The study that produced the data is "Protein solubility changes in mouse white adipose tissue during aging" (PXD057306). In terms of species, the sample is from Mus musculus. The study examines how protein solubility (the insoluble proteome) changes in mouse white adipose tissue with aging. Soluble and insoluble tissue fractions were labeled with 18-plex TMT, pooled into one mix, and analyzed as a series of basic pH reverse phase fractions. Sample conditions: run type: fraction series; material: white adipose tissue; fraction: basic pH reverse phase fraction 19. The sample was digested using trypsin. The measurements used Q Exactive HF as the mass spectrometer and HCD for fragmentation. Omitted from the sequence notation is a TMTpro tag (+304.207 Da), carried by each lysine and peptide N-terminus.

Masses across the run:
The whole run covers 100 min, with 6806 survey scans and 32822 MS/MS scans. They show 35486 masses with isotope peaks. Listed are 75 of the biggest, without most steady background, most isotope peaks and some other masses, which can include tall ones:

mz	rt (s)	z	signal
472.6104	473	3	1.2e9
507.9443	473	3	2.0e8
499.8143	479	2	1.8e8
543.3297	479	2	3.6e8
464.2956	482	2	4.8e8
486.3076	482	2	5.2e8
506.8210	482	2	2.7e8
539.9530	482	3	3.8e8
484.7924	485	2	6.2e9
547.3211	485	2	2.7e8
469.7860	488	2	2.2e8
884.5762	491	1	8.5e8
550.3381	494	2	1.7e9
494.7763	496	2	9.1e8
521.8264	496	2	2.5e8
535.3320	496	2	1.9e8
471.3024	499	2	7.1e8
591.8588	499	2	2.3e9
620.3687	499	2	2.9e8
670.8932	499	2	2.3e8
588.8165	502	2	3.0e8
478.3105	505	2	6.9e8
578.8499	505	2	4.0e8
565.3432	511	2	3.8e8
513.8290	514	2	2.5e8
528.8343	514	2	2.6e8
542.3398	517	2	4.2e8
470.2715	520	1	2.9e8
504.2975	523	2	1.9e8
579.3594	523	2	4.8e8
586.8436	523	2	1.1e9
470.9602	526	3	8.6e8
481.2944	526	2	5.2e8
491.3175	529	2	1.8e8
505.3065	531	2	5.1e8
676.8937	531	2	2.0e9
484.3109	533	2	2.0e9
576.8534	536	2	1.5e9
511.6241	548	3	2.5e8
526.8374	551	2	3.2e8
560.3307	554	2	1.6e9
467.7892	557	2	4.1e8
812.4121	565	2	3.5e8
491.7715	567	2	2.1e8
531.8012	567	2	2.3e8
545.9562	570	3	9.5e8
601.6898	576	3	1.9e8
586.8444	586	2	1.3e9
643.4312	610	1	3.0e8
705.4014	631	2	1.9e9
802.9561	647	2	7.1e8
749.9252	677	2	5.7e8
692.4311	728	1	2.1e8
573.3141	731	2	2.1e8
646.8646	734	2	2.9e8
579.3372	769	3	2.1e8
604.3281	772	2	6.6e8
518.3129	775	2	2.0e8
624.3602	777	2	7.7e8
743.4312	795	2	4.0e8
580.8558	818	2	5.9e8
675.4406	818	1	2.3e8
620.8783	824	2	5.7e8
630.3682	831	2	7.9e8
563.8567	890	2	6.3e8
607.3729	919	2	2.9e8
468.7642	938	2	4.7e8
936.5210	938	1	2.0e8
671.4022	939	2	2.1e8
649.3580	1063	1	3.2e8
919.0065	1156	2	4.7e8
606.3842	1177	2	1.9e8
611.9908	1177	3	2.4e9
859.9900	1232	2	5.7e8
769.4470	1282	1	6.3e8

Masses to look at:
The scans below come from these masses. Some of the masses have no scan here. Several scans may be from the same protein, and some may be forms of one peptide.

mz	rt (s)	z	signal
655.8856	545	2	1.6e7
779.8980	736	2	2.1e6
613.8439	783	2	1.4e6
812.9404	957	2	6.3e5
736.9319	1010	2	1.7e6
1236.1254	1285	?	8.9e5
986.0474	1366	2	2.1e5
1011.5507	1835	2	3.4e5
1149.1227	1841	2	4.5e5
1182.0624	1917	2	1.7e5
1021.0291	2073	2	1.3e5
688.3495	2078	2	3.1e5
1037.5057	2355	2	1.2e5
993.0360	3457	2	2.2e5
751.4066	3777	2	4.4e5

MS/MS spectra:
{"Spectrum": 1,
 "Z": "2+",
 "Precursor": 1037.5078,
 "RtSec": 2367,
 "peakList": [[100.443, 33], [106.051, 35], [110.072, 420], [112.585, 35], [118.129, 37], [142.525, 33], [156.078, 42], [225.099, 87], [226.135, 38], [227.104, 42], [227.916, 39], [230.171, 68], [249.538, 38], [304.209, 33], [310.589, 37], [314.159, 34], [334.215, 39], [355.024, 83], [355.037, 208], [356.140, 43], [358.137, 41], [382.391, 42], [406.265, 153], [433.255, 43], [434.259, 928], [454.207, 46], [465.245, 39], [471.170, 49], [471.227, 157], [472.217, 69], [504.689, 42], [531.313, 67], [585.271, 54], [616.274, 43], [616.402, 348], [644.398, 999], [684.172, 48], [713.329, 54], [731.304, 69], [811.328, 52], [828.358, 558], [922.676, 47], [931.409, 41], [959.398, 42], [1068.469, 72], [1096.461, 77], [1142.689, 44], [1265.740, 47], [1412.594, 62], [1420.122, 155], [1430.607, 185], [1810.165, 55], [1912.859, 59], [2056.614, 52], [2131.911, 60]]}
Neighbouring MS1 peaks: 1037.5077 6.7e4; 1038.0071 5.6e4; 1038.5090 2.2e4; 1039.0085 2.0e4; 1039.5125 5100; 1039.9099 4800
Fragment annotation:
imm H: 110.072
HS internal: 225.099
MHS internal: 356.140
NQD internal: 358.137
a1: 406.265
b1: 434.259
y5-H2O: 454.207
DMHS internal: 471.170
PPFE internal: 471.227
y5: 472.217
b2: 531.313
PPFEN internal: 585.271
PFENQ internal: 616.274
a3: 616.402
b3: 644.398
PPFENQ internal: 713.329
PFENQD internal: 731.304
y13-H2O: 1412.594
y13: 1430.607
Peptide matches:
1) EPLPPFENQDMHSASA, 90%
Protein: Phosphatidate phosphatase LPIN1 (Lpin1, Q91ZP3)

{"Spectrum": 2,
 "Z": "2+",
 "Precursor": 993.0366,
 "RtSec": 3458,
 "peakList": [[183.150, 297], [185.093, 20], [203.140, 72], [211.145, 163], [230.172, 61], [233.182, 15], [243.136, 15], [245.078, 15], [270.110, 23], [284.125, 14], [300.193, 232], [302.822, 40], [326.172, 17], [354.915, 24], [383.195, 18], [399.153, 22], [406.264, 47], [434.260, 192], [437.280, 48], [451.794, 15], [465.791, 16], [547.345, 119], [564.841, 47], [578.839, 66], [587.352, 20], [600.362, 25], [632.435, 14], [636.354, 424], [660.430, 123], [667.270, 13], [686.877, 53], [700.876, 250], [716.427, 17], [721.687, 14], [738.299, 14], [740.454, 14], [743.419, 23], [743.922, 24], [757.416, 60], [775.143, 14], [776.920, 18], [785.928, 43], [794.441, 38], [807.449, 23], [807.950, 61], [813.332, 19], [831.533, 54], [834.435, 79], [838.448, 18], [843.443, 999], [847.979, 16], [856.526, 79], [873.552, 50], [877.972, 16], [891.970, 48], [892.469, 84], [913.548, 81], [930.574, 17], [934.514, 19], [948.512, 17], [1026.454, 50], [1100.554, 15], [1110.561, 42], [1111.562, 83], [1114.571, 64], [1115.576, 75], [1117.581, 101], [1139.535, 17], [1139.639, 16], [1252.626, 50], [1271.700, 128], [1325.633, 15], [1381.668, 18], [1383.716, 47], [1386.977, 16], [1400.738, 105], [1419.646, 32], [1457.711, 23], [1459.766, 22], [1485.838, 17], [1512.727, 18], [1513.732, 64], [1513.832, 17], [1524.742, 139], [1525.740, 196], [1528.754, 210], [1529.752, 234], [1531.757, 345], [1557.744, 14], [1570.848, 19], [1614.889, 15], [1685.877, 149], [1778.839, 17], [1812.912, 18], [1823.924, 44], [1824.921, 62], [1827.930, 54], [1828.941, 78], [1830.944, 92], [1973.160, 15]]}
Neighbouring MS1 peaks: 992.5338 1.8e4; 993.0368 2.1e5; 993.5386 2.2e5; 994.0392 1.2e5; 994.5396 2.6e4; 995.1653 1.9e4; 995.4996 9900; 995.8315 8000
Fragment annotation:
PL-CO internal: 183.150
y2: 203.140
PL internal: 211.145
EI internal: 243.136
ED internal: 245.078
GDP internal: 270.110
GPE internal: 284.125
y3: 300.193
DPL internal: 326.172
IGDP internal: 383.195
GPED internal: 399.153
a1: 406.264
b1: 434.260
b2: 547.345
b8^2: 578.839
a3: 632.435
b9^2: 636.354
b3: 660.430
b10^2: 700.876
b11^2: 757.416
b12-H2O^2: 776.920
b12^2: 785.928
b13-H2O^2: 834.435
b13^2: 843.443
b5-NH3: 856.526
b5: 873.552
b14^2: 891.970
b14^2 iso1: 892.469
b6-NH3: 913.548
b6: 930.574
b15^2: 948.512
b8-NH3: 1139.639
b9: 1271.700
y13: 1325.633
b10-NH3: 1383.716
b10: 1400.738
a11: 1485.838
b11: 1513.832
b12: 1570.848
b13: 1685.877
Peptide matches:
1) ELLGRGPEDEIGDPLA, 99%
Protein: Prolow-density lipoprotein receptor-related protein 1 (Lrp1, Q91ZX7)

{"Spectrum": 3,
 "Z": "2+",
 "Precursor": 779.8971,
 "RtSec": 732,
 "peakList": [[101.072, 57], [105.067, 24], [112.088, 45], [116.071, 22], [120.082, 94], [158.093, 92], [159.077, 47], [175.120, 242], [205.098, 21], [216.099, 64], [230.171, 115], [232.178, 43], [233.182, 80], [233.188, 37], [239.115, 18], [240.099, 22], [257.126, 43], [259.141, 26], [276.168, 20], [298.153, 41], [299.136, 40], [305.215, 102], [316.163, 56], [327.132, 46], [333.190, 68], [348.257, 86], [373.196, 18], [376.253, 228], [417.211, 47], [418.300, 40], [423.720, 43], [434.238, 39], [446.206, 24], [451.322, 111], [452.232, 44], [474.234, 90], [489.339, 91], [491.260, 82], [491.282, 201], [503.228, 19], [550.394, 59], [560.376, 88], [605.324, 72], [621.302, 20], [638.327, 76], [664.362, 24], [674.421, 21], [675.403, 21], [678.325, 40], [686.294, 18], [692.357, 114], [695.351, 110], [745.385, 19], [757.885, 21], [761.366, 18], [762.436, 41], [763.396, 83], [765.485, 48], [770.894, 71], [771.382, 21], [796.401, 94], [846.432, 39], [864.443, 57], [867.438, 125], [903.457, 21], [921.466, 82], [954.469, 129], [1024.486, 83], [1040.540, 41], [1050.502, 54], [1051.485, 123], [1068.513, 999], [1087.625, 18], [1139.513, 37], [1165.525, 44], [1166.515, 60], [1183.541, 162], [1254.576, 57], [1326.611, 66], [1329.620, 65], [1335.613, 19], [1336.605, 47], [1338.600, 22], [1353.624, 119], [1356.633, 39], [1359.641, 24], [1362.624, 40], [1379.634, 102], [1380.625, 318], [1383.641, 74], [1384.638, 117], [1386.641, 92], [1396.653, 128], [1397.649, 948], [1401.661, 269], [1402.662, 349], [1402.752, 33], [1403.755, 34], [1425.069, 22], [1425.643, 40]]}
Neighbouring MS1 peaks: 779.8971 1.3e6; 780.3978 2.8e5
Fragment annotation:
imm R-NH3: 112.088
imm F: 120.082
y1-NH3: 158.093
SA internal: 159.077
y1: 175.120
GF internal: 205.098
GTG internal: 216.099
y2-NH3: 259.141
y2: 276.168
intact tag: 305.215
y3-NH3: 316.163
y3: 333.190
a1: 348.257
b1: 376.253
y4-NH3: 417.211
y4: 434.238
y5-NH3: 474.234
y5: 491.260
b2: 491.282
b3: 605.324
y6-NH3: 621.302
y6: 638.327
a4: 664.362
y7-NH3: 678.325
b4: 692.357
y7: 695.351
b5-H2O: 745.385
b5: 763.396
precursor-H2O^2: 770.894
precursor-NH3^2: 771.382
y8: 796.401
b6-H2O: 846.432
b6: 864.443
y9: 867.438
b7-H2O: 903.457
b7: 921.466
y10: 954.469
y11-H2O: 1050.502
y11-NH3: 1051.485
y12-H2O: 1165.525
y12-NH3: 1166.515
y12: 1183.541
Peptide matches:
1) ADNSATGFGTGTR, 99%
Protein: Aminopeptidase N (Anpep, P97449)

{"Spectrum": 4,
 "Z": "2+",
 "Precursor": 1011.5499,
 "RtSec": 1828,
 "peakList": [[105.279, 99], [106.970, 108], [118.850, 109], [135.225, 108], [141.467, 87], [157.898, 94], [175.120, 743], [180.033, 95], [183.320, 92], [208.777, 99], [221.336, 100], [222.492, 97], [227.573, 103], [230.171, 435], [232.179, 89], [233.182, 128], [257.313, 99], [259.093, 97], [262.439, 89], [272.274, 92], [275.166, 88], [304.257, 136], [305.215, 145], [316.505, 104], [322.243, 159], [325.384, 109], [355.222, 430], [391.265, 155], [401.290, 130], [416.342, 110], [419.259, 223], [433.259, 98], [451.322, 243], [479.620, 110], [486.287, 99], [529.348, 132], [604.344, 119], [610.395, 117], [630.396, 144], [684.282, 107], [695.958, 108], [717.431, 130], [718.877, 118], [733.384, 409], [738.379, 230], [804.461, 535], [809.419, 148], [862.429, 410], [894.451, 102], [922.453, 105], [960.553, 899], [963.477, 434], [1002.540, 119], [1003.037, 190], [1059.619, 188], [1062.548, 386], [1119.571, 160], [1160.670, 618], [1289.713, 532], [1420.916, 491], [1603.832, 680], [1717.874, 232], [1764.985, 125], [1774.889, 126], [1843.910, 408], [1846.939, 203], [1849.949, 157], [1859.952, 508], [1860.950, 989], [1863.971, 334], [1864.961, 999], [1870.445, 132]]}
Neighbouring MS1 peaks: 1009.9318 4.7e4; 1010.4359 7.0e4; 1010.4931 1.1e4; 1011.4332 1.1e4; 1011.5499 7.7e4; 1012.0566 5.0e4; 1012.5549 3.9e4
Fragment annotation:
y1: 175.120
EE internal: 259.093
intact tag: 305.215
a1: 391.265
y3: 401.290
b1: 419.259
y4: 529.348
b3: 604.344
y5: 630.396
y6: 717.431
b4: 733.384
y7: 804.461
b5: 862.429
y9: 960.553
b6: 963.477
precursor-H2O^2: 1002.540
precursor-NH3^2: 1003.037
y10: 1059.619
b7: 1062.548
b8: 1119.571
y11: 1160.670
y12: 1289.713
y15: 1603.832
b14-NH3: 1717.874
Peptide matches:
1) NGQEETVGVSSTQLIR, 99%
Protein: MHC class II beta chain A-beta-7 (Q9GIQ7) (or a close relative)

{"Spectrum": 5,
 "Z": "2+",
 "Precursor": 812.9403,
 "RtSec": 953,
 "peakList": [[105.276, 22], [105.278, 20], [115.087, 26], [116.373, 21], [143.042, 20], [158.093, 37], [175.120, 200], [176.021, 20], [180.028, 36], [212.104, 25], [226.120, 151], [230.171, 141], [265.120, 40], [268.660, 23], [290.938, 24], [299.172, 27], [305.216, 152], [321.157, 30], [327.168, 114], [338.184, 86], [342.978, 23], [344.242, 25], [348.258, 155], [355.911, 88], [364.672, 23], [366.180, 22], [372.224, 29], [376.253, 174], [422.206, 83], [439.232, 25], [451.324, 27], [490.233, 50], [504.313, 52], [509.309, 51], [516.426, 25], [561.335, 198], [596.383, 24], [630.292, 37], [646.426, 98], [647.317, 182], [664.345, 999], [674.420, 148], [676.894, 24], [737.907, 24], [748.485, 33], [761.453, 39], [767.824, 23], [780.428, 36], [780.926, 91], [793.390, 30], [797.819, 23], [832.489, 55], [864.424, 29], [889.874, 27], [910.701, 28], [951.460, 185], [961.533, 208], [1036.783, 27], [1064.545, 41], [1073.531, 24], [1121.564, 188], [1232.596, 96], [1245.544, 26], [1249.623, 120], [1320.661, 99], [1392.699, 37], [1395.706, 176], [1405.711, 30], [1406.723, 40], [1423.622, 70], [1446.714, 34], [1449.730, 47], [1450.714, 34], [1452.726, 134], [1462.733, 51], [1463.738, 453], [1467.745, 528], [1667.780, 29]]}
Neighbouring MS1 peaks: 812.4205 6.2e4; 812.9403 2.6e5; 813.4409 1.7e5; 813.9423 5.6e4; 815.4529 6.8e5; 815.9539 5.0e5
Fragment annotation:
y1-NH3: 158.093
y1: 175.120
PQ internal: 226.120
TY internal: 265.120
QGI internal: 299.172
intact tag: 305.216
y2-NH3: 321.157
PQT internal: 327.168
y2: 338.184
a1: 348.258
b1: 376.253
y3-NH3: 422.206
y3: 439.232
PQTY internal: 490.233
b2: 504.313
b3: 561.335
a4: 646.426
y5-NH3: 647.317
y5: 664.345
b4: 674.420
b5: 761.453
y6: 793.390
b6: 832.489
y7: 864.424
y8: 951.460
b7: 961.533
y9: 1064.545
y10: 1121.564
y11-NH3: 1232.596
y11: 1249.623
Peptide matches:
1) AQGISAEPQTYR, 99%
Protein: cGMP-dependent protein kinase 1 (Prkg1, P0C605)

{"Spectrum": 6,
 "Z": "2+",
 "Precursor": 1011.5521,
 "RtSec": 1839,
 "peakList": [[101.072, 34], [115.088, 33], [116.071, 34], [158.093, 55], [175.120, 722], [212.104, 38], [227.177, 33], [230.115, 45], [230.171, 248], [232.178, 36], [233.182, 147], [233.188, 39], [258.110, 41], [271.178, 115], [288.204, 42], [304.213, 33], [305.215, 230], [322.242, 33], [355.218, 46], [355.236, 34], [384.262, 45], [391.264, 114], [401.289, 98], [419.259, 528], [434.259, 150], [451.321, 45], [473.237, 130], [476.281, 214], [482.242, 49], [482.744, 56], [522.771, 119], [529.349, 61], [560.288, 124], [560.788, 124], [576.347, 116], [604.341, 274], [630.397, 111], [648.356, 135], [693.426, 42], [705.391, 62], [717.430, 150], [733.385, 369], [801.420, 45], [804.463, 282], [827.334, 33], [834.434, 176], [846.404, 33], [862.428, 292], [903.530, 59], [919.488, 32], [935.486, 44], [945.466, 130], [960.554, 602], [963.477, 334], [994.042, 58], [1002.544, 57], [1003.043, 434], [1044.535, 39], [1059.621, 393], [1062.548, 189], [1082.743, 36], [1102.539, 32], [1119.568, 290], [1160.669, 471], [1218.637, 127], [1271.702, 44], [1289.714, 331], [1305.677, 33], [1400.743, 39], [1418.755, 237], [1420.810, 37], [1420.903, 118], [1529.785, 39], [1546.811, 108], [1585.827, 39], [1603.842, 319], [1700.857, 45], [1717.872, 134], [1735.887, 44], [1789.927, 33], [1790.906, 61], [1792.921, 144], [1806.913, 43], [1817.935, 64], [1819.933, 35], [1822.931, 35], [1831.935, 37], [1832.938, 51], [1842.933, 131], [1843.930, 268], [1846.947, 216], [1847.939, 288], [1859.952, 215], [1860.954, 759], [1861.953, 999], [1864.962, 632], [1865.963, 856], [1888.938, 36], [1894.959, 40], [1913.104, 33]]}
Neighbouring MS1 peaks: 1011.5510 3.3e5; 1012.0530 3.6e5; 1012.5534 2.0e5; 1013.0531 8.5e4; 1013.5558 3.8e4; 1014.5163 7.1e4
Same precursor as scan 4 and at about the same time. Recurring here: that scan's y5, y6, y7, y9, y10, y11, y12 and y15.
Fragment annotation:
imm Q: 101.072
y1-NH3: 158.093
y1: 175.120
TQ-H2O internal: 212.104
LI internal: 227.177
TQ internal: 230.115
QE internal: 258.110
y2-NH3: 271.178
y2: 288.204
intact tag: 305.215
QLI internal: 355.236
y3-NH3: 384.262
a1: 391.264
y3: 401.289
b1: 419.259
b2: 476.281
y4: 529.349
a3: 576.347
b3: 604.341
y5: 630.397
a4: 705.391
y6: 717.430
b4: 733.385
y7: 804.463
a5: 834.434
b5: 862.428
y8: 903.530
a6: 935.486
b6-H2O: 945.466
y9: 960.554
b6: 963.477
precursor-H2O^2: 1002.544
precursor-NH3^2: 1003.043
b7-H2O: 1044.535
y10: 1059.621
b7: 1062.548
b8-NH3: 1102.539
b8: 1119.568
y11: 1160.669
b9: 1218.637
y12-H2O: 1271.702
y12: 1289.714
b10: 1305.677
y13-H2O: 1400.743
y13: 1418.755
y14-NH3: 1529.785
y14: 1546.811
y15-H2O: 1585.827
y15: 1603.842
b14-NH3: 1717.872
Peptide matches:
1) NGQEETVGVSSTQLIR, 99%
Protein: MHC class II beta chain A-beta-7 (Q9GIQ7) (or a close relative)

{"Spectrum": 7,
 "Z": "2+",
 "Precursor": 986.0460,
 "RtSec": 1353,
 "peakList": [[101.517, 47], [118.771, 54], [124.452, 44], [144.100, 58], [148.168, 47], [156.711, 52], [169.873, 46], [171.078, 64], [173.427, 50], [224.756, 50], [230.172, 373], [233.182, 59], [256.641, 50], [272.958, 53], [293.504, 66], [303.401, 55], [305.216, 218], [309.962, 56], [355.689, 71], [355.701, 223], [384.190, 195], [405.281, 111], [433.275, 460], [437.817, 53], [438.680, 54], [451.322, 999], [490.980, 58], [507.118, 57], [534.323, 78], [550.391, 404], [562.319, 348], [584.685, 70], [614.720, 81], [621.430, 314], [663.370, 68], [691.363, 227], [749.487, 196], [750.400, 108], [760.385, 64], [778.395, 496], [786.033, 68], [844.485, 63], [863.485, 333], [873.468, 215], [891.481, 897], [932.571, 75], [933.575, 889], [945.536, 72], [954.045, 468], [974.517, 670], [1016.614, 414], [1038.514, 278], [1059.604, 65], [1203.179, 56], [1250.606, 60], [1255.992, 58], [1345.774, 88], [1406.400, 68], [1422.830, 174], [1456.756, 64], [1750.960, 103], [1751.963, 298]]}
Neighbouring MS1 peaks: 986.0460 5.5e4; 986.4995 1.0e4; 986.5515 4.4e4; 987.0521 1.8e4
Fragment annotation:
intact tag: 305.216
PSQA internal: 384.190
a1: 405.281
b1: 433.275
y1: 451.322
a2: 534.323
y2: 550.391
b2: 562.319
y3: 621.430
a3: 663.370
b3: 691.363
y4: 749.487
a4: 750.400
b4-H2O: 760.385
b4: 778.395
a5: 863.485
b5-H2O: 873.468
b5: 891.481
y6: 933.575
precursor-CH4SO^2: 954.045
b6-CH4SO: 974.517
y7-CH4SO: 1016.614
b6: 1038.514
y10-CH4SO: 1345.774
Peptide matches:
1) QEESLM[Oxidation]PSQAVK, 99%
Protein: EH domain-containing protein 1 (Ehd1, Q9WVK4)

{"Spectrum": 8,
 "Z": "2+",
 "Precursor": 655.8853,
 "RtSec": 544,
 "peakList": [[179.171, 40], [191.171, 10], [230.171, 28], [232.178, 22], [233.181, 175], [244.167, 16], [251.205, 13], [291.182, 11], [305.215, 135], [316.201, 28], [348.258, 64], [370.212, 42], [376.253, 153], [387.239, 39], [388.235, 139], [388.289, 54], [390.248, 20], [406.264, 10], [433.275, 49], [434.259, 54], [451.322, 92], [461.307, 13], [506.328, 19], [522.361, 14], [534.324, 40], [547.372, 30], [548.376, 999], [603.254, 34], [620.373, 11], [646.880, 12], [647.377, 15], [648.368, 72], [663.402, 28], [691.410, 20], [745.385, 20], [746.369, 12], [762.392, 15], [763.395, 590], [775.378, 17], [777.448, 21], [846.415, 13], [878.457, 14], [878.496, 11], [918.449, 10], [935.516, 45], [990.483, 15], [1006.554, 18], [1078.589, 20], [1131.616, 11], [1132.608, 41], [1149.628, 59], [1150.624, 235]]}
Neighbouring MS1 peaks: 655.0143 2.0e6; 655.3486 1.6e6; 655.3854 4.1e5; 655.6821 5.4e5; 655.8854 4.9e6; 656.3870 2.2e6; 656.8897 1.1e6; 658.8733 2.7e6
Fragment annotation:
intact tag: 305.215
a1: 348.258
b1: 376.253
b2: 433.275
y1: 451.322
a3: 506.328
b3: 534.324
y2: 548.376
a4: 620.373
precursor-H2O^2: 646.880
precursor-NH3^2: 647.377
b4: 648.368
y3: 663.402
b5-H2O: 745.385
b5-NH3: 746.369
b5: 763.395
y4: 777.448
y5: 878.496
y6: 935.516
Peptide matches:
1) AGTNDPK, 99%
Protein: A-kinase anchor protein 4 (Akap4, Q60662)

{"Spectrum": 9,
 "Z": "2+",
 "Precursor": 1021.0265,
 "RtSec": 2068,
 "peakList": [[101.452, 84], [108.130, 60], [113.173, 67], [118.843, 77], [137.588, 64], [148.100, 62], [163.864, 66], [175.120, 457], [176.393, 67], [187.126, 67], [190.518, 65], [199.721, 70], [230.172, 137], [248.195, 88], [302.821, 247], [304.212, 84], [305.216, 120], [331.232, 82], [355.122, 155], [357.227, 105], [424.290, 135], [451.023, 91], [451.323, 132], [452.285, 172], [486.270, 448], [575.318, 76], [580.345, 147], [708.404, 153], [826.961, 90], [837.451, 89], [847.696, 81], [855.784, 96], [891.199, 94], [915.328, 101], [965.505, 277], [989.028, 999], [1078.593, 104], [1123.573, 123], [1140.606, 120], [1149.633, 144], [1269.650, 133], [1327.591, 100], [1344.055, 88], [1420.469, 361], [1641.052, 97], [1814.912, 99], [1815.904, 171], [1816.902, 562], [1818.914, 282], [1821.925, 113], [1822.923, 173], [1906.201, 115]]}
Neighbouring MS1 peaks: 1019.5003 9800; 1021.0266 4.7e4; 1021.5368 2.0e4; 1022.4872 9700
Fragment annotation:
y1: 175.120
intact tag: 305.216
y3-CH4SO: 357.227
a1: 424.290
b1: 452.285
y4-CH4SO: 486.270
b2: 580.345
b3: 708.404
b4: 837.451
b5: 965.505
precursor-CH4SO^2: 989.028
b6: 1078.593
y10-CH4SO: 1140.606
b7: 1149.633
y11-CH4SO: 1269.650
Peptide matches:
1) FQQEQLAVQDEM[Oxidation]VR, 99%
Protein: MICOS complex subunit Mic25 (Chchd6, Q91VN4)

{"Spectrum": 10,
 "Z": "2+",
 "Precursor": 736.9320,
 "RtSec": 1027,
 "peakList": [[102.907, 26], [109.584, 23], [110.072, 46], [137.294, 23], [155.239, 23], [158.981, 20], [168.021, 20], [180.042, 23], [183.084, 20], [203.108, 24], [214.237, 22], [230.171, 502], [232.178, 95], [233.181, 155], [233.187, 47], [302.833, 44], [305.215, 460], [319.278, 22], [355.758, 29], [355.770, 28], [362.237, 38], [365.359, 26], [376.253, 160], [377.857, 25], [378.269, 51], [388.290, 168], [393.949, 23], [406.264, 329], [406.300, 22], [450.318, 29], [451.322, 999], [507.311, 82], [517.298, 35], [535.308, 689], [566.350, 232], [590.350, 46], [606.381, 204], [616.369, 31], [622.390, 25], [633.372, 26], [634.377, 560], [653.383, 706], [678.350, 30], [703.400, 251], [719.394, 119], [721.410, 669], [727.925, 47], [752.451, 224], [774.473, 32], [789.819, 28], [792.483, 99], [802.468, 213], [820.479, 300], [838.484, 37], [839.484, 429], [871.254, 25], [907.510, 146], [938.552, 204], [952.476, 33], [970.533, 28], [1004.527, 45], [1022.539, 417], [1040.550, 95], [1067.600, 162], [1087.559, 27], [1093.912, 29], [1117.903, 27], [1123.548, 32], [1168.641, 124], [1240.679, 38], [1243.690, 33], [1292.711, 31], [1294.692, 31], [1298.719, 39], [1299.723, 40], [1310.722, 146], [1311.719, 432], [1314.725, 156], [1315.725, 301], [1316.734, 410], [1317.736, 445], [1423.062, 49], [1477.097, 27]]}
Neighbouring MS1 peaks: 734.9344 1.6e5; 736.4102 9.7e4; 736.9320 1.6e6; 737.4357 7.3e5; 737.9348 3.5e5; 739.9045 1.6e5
Fragment annotation:
intact tag: 305.215
a1: 378.269
b1: 406.264
y1: 451.322
a2: 507.311
b2-H2O: 517.298
b2: 535.308
y2: 566.350
a3: 606.381
b3-H2O: 616.369
b3: 634.377
y3: 653.383
b4-H2O: 703.400
b4: 721.410
precursor-H2O^2: 727.925
y4: 752.451
a5: 792.483
b5-H2O: 802.468
b5: 820.479
y5: 839.484
b6: 907.510
y6: 938.552
b7-H2O: 1004.527
b7: 1022.539
y7: 1067.600
Peptide matches:
1) TEVSVSDK, 99%
Protein: N-acylneuraminate cytidylyltransferase (Cmas, Q99KK2)

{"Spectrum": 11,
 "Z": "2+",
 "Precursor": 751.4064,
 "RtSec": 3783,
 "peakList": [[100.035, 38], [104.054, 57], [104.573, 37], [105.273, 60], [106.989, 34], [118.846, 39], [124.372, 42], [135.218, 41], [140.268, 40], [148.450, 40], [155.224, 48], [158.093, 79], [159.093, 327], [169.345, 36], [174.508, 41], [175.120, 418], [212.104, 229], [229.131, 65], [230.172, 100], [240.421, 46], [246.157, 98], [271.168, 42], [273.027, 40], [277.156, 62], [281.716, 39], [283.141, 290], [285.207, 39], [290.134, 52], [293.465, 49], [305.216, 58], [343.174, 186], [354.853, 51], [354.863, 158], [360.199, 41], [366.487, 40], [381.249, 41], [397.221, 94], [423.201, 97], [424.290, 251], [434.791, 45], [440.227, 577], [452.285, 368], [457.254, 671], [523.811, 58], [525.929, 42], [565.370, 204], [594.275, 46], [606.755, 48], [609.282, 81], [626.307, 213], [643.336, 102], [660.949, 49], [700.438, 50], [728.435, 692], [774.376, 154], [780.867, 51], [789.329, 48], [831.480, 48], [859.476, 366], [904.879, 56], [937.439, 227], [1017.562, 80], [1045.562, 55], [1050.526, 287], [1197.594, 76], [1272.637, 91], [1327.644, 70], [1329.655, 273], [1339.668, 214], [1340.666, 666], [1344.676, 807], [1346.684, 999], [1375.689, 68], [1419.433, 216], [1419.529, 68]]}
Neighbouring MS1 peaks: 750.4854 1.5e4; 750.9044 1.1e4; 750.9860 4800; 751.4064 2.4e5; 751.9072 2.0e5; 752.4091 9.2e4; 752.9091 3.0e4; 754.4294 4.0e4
Fragment annotation:
imm M: 104.054
y1-NH3: 158.093
imm W: 159.093
y1: 175.120
PN internal: 212.104
y4^2: 229.131
y2: 246.157
LY internal: 277.156
PNA internal: 283.141
intact tag: 305.216
y3-NH3: 343.174
y3: 360.199
a1: 424.290
y4-NH3: 440.227
b1: 452.285
y4: 457.254
b2: 565.370
LYMW internal: 594.275
y5-NH3: 626.307
y5: 643.336
a3: 700.438
b3: 728.435
y6: 774.376
a4: 831.480
b4: 859.476
y7: 937.439
a5: 1017.562
b5: 1045.562
y8: 1050.526
Peptide matches:
1) FLYMWPNAR, 99%
Protein: Methylcrotonoyl-CoA carboxylase beta chain, mitochondrial (Mccc2, Q3ULD5)

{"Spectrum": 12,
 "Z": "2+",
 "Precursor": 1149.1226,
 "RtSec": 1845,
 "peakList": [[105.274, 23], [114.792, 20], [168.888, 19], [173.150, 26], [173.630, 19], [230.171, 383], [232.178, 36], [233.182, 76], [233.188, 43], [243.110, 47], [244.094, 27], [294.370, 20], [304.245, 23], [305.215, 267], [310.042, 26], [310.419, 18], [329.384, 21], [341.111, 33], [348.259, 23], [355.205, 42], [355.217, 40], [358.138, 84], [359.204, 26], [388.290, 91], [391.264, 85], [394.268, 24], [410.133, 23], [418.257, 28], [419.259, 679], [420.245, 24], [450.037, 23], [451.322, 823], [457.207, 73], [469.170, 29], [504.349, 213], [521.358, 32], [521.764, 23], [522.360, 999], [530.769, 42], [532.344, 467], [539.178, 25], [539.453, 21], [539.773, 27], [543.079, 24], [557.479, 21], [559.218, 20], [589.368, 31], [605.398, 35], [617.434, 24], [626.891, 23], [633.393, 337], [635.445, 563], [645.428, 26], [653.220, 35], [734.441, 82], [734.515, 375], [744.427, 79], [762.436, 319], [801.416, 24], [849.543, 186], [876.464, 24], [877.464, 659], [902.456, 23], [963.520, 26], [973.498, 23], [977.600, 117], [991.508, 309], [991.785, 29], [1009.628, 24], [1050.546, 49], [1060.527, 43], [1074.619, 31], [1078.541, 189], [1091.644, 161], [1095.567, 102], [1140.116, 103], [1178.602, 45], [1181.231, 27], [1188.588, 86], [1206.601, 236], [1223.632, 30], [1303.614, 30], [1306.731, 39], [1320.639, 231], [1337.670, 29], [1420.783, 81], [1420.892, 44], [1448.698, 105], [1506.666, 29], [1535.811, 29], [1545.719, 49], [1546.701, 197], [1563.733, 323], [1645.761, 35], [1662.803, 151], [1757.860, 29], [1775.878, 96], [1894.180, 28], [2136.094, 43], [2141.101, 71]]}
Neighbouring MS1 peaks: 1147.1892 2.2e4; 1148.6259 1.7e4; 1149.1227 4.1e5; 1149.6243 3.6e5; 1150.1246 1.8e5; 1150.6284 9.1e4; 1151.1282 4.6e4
Fragment annotation:
QN internal: 243.110
QD internal: 244.094
intact tag: 305.215
NQD internal: 358.138
a1: 391.264
b1: 419.259
y1: 451.322
NQDV internal: 457.207
a2: 504.349
y2: 522.360
b2: 532.344
a3: 605.398
y3-H2O: 617.434
b3: 633.393
y3: 635.445
a4: 734.441
y4: 734.515
b4-H2O: 744.427
b4: 762.436
y5: 849.543
b5: 877.464
b6-H2O: 973.498
y6: 977.600
b6: 991.508
a7: 1050.546
b7-H2O: 1060.527
y7-NH3: 1074.619
b7: 1078.541
y7: 1091.644
precursor-H2O^2: 1140.116
a8: 1178.602
b8-H2O: 1188.588
b8: 1206.601
b9-NH3: 1303.614
y9: 1306.731
b9: 1320.639
y10: 1420.783
b10: 1448.698
y11: 1535.811
b11-H2O: 1545.719
b11-NH3: 1546.701
b11: 1563.733
b12-NH3: 1645.761
b12: 1662.803
b13-H2O: 1757.860
b13: 1775.878
Peptide matches:
1) NLTEDNSQNQDVIAK, 99%
Protein: Ataxin-10 (Atxn10, P28658)

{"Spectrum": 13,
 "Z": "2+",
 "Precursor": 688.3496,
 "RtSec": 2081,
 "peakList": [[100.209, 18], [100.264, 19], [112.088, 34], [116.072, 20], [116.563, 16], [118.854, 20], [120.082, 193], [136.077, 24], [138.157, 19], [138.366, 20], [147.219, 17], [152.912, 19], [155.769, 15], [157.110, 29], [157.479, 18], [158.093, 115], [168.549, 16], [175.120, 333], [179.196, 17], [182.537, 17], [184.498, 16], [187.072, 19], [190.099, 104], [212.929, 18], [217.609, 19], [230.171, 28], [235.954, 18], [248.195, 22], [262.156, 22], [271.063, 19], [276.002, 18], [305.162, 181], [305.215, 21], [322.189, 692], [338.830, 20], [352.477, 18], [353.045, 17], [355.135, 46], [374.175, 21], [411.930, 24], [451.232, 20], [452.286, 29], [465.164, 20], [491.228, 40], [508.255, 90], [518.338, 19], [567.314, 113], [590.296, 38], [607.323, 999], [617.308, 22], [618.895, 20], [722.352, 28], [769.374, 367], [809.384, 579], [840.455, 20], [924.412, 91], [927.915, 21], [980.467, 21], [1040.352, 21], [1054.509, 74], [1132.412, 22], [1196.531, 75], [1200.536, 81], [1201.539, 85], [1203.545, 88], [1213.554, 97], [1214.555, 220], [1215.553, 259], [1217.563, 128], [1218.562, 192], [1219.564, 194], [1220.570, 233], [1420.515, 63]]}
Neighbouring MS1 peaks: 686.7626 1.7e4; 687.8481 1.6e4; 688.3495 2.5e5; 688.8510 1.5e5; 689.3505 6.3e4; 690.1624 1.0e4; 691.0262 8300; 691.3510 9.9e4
Fragment annotation:
imm R-NH3: 112.088
imm F: 120.082
y1-H2O: 157.110
y1-NH3: 158.093
y1: 175.120
GE internal: 187.072
y2-NH3: 305.162
intact tag: 305.215
y2: 322.189
y3: 451.232
b1: 452.286
y4-NH3: 491.228
y4: 508.255
b2: 567.314
y5-NH3: 590.296
y5: 607.323
y6: 722.352
b4: 769.374
y7: 809.384
y8: 924.412
b7: 1054.509
Peptide matches:
1) FDSDVGEFR, 99%
Protein: MHC class II beta chain A-beta-7 (Q9GIQ7) (or a close relative)

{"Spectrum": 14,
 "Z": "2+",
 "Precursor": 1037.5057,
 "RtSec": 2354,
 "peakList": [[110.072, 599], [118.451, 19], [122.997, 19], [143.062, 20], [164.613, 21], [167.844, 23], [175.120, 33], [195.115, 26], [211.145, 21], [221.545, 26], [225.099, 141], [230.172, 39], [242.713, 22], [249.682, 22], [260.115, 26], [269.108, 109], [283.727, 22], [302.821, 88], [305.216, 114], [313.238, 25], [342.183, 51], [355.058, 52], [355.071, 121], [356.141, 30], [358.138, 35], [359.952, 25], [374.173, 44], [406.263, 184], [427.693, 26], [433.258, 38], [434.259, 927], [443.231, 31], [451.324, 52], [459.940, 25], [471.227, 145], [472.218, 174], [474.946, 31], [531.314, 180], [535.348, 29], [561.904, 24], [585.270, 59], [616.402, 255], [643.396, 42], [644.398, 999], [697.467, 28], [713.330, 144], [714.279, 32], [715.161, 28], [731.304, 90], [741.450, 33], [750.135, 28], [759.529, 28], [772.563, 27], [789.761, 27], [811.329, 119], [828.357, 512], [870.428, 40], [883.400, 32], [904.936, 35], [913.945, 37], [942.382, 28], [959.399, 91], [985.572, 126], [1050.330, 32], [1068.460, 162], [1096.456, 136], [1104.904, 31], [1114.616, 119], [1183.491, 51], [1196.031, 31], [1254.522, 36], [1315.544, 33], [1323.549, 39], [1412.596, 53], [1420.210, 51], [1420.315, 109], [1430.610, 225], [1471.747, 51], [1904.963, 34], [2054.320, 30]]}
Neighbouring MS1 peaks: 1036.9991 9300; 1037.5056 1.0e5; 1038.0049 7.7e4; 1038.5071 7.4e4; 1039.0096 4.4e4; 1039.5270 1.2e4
The same precursor as scan 1 and at about the same time. Recurring here: that scan's b1, b2, b3, y5 and y13.
Fragment annotation:
imm H: 110.072
PP internal: 195.115
PL internal: 211.145
HS internal: 225.099
MH internal: 269.108
intact tag: 305.216
PPF internal: 342.183
MHS internal: 356.141
NQD internal: 358.138
PFE internal: 374.173
a1: 406.263
b1: 434.259
PPFE internal: 471.227
y5: 472.218
b2: 531.314
PPFEN internal: 585.270
a3: 616.402
b3: 644.398
PPFENQ internal: 713.330
PFENQD internal: 731.304
b4: 741.450
b12^2: 870.428
b13-H2O^2: 904.936
b13^2: 913.945
y9-H2O: 942.382
b6: 985.572
b7: 1114.616
y12-H2O: 1315.544
y13-H2O: 1412.596
y13: 1430.610
b10: 1471.747
Peptide matches:
1) EPLPPFENQDMHSASA, 99%
Protein: Phosphatidate phosphatase LPIN1 (Lpin1, Q91ZP3)

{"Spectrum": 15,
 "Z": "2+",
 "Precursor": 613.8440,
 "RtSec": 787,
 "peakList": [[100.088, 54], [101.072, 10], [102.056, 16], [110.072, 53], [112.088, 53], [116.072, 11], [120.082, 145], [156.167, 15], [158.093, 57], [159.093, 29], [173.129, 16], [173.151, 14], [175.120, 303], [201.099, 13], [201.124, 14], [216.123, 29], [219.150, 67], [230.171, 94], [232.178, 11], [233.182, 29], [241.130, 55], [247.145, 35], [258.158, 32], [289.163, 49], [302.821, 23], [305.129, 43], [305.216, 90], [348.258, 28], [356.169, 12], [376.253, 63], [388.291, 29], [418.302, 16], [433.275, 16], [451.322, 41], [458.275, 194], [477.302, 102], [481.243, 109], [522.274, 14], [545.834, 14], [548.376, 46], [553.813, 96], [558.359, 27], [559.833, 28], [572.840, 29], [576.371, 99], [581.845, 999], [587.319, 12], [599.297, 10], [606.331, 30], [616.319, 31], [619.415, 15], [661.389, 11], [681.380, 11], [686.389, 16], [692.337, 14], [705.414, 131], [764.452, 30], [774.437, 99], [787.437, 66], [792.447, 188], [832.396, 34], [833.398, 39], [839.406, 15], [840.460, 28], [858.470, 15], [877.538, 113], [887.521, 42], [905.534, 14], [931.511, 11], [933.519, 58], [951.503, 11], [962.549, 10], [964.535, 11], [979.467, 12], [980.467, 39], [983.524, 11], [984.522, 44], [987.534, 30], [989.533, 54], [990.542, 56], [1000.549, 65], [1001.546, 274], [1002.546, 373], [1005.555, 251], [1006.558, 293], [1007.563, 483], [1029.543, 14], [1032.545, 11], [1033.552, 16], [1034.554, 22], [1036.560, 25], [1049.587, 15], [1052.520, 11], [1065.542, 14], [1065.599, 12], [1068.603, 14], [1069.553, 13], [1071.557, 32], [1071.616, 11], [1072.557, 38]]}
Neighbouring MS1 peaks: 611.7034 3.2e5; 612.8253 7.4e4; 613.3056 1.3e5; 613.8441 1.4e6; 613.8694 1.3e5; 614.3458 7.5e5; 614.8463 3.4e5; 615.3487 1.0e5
Fragment annotation:
imm E: 102.056
imm R-NH3: 112.088
y1-NH3: 158.093
y1: 175.120
y2-CH4SO: 258.158
y2-NH3: 305.129
intact tag: 305.216
a1: 348.258
b1: 376.253
y4-CH4SO: 458.275
b2: 477.302
y4: 522.274
a3: 548.376
b3-H2O: 558.359
b3: 576.371
precursor-CH4SO^2: 581.845
y5-CH4SO: 587.319
y6-CH4SO: 686.389
b4: 705.414
a5: 764.452
b5-H2O: 774.437
y7-CH4SO: 787.437
b5: 792.447
a6: 877.538
b6-H2O: 887.521
b6: 905.534
b7-H2O: 1034.554
Peptide matches:
1) ATVESIM[Oxidation]R, 99%
Protein: Phosphatidate phosphatase LPIN1 (Lpin1, Q91ZP3)

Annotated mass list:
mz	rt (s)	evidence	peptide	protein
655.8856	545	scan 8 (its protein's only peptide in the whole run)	AGTNDPK	Akap4 (rests on one peptide)
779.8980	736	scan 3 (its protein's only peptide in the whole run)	ADNSATGFGTGTR	Anpep (rests on one peptide)
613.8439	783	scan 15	ATVESIM[Oxidation]R	Lpin1
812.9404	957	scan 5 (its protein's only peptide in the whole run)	AQGISAEPQTYR	Prkg1 (rests on one peptide)
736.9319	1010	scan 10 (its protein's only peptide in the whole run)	TEVSVSDK	Cmas (rests on one peptide)
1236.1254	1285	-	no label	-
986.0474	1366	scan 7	QEESLM[Oxidation]PSQAVK	Ehd1
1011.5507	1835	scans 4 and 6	NGQEETVGVSSTQLIR	MHC class II beta chain A-beta-7 (Q9GIQ7) (or a close relative)
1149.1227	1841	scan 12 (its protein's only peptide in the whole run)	NLTEDNSQNQDVIAK	Atxn10 (rests on one peptide)
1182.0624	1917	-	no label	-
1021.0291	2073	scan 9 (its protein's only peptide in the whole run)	FQQEQLAVQDEM[Oxidation]VR	Chchd6 (rests on one peptide)
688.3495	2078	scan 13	FDSDVGEFR	MHC class II beta chain A-beta-7 (Q9GIQ7) (or a close relative)
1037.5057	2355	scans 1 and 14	EPLPPFENQDMHSASA	Lpin1
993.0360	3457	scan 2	ELLGRGPEDEIGDPLA	Lrp1
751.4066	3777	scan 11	FLYMWPNAR	Mccc2

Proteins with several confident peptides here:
- Scans 1, 14 and 15: 2 peptides of Phosphatidate phosphatase LPIN1 (Lpin1, Q91ZP3). These scans cover residues 570-577 and 909-924 of its 924 residues.
- Scans 4, 6 and 13: 2 peptides of MHC class II beta chain A-beta-7 (Q9GIQ7). These scans cover residues 44-52 and 137-152 of its 240 residues. Each could also come from a close relative.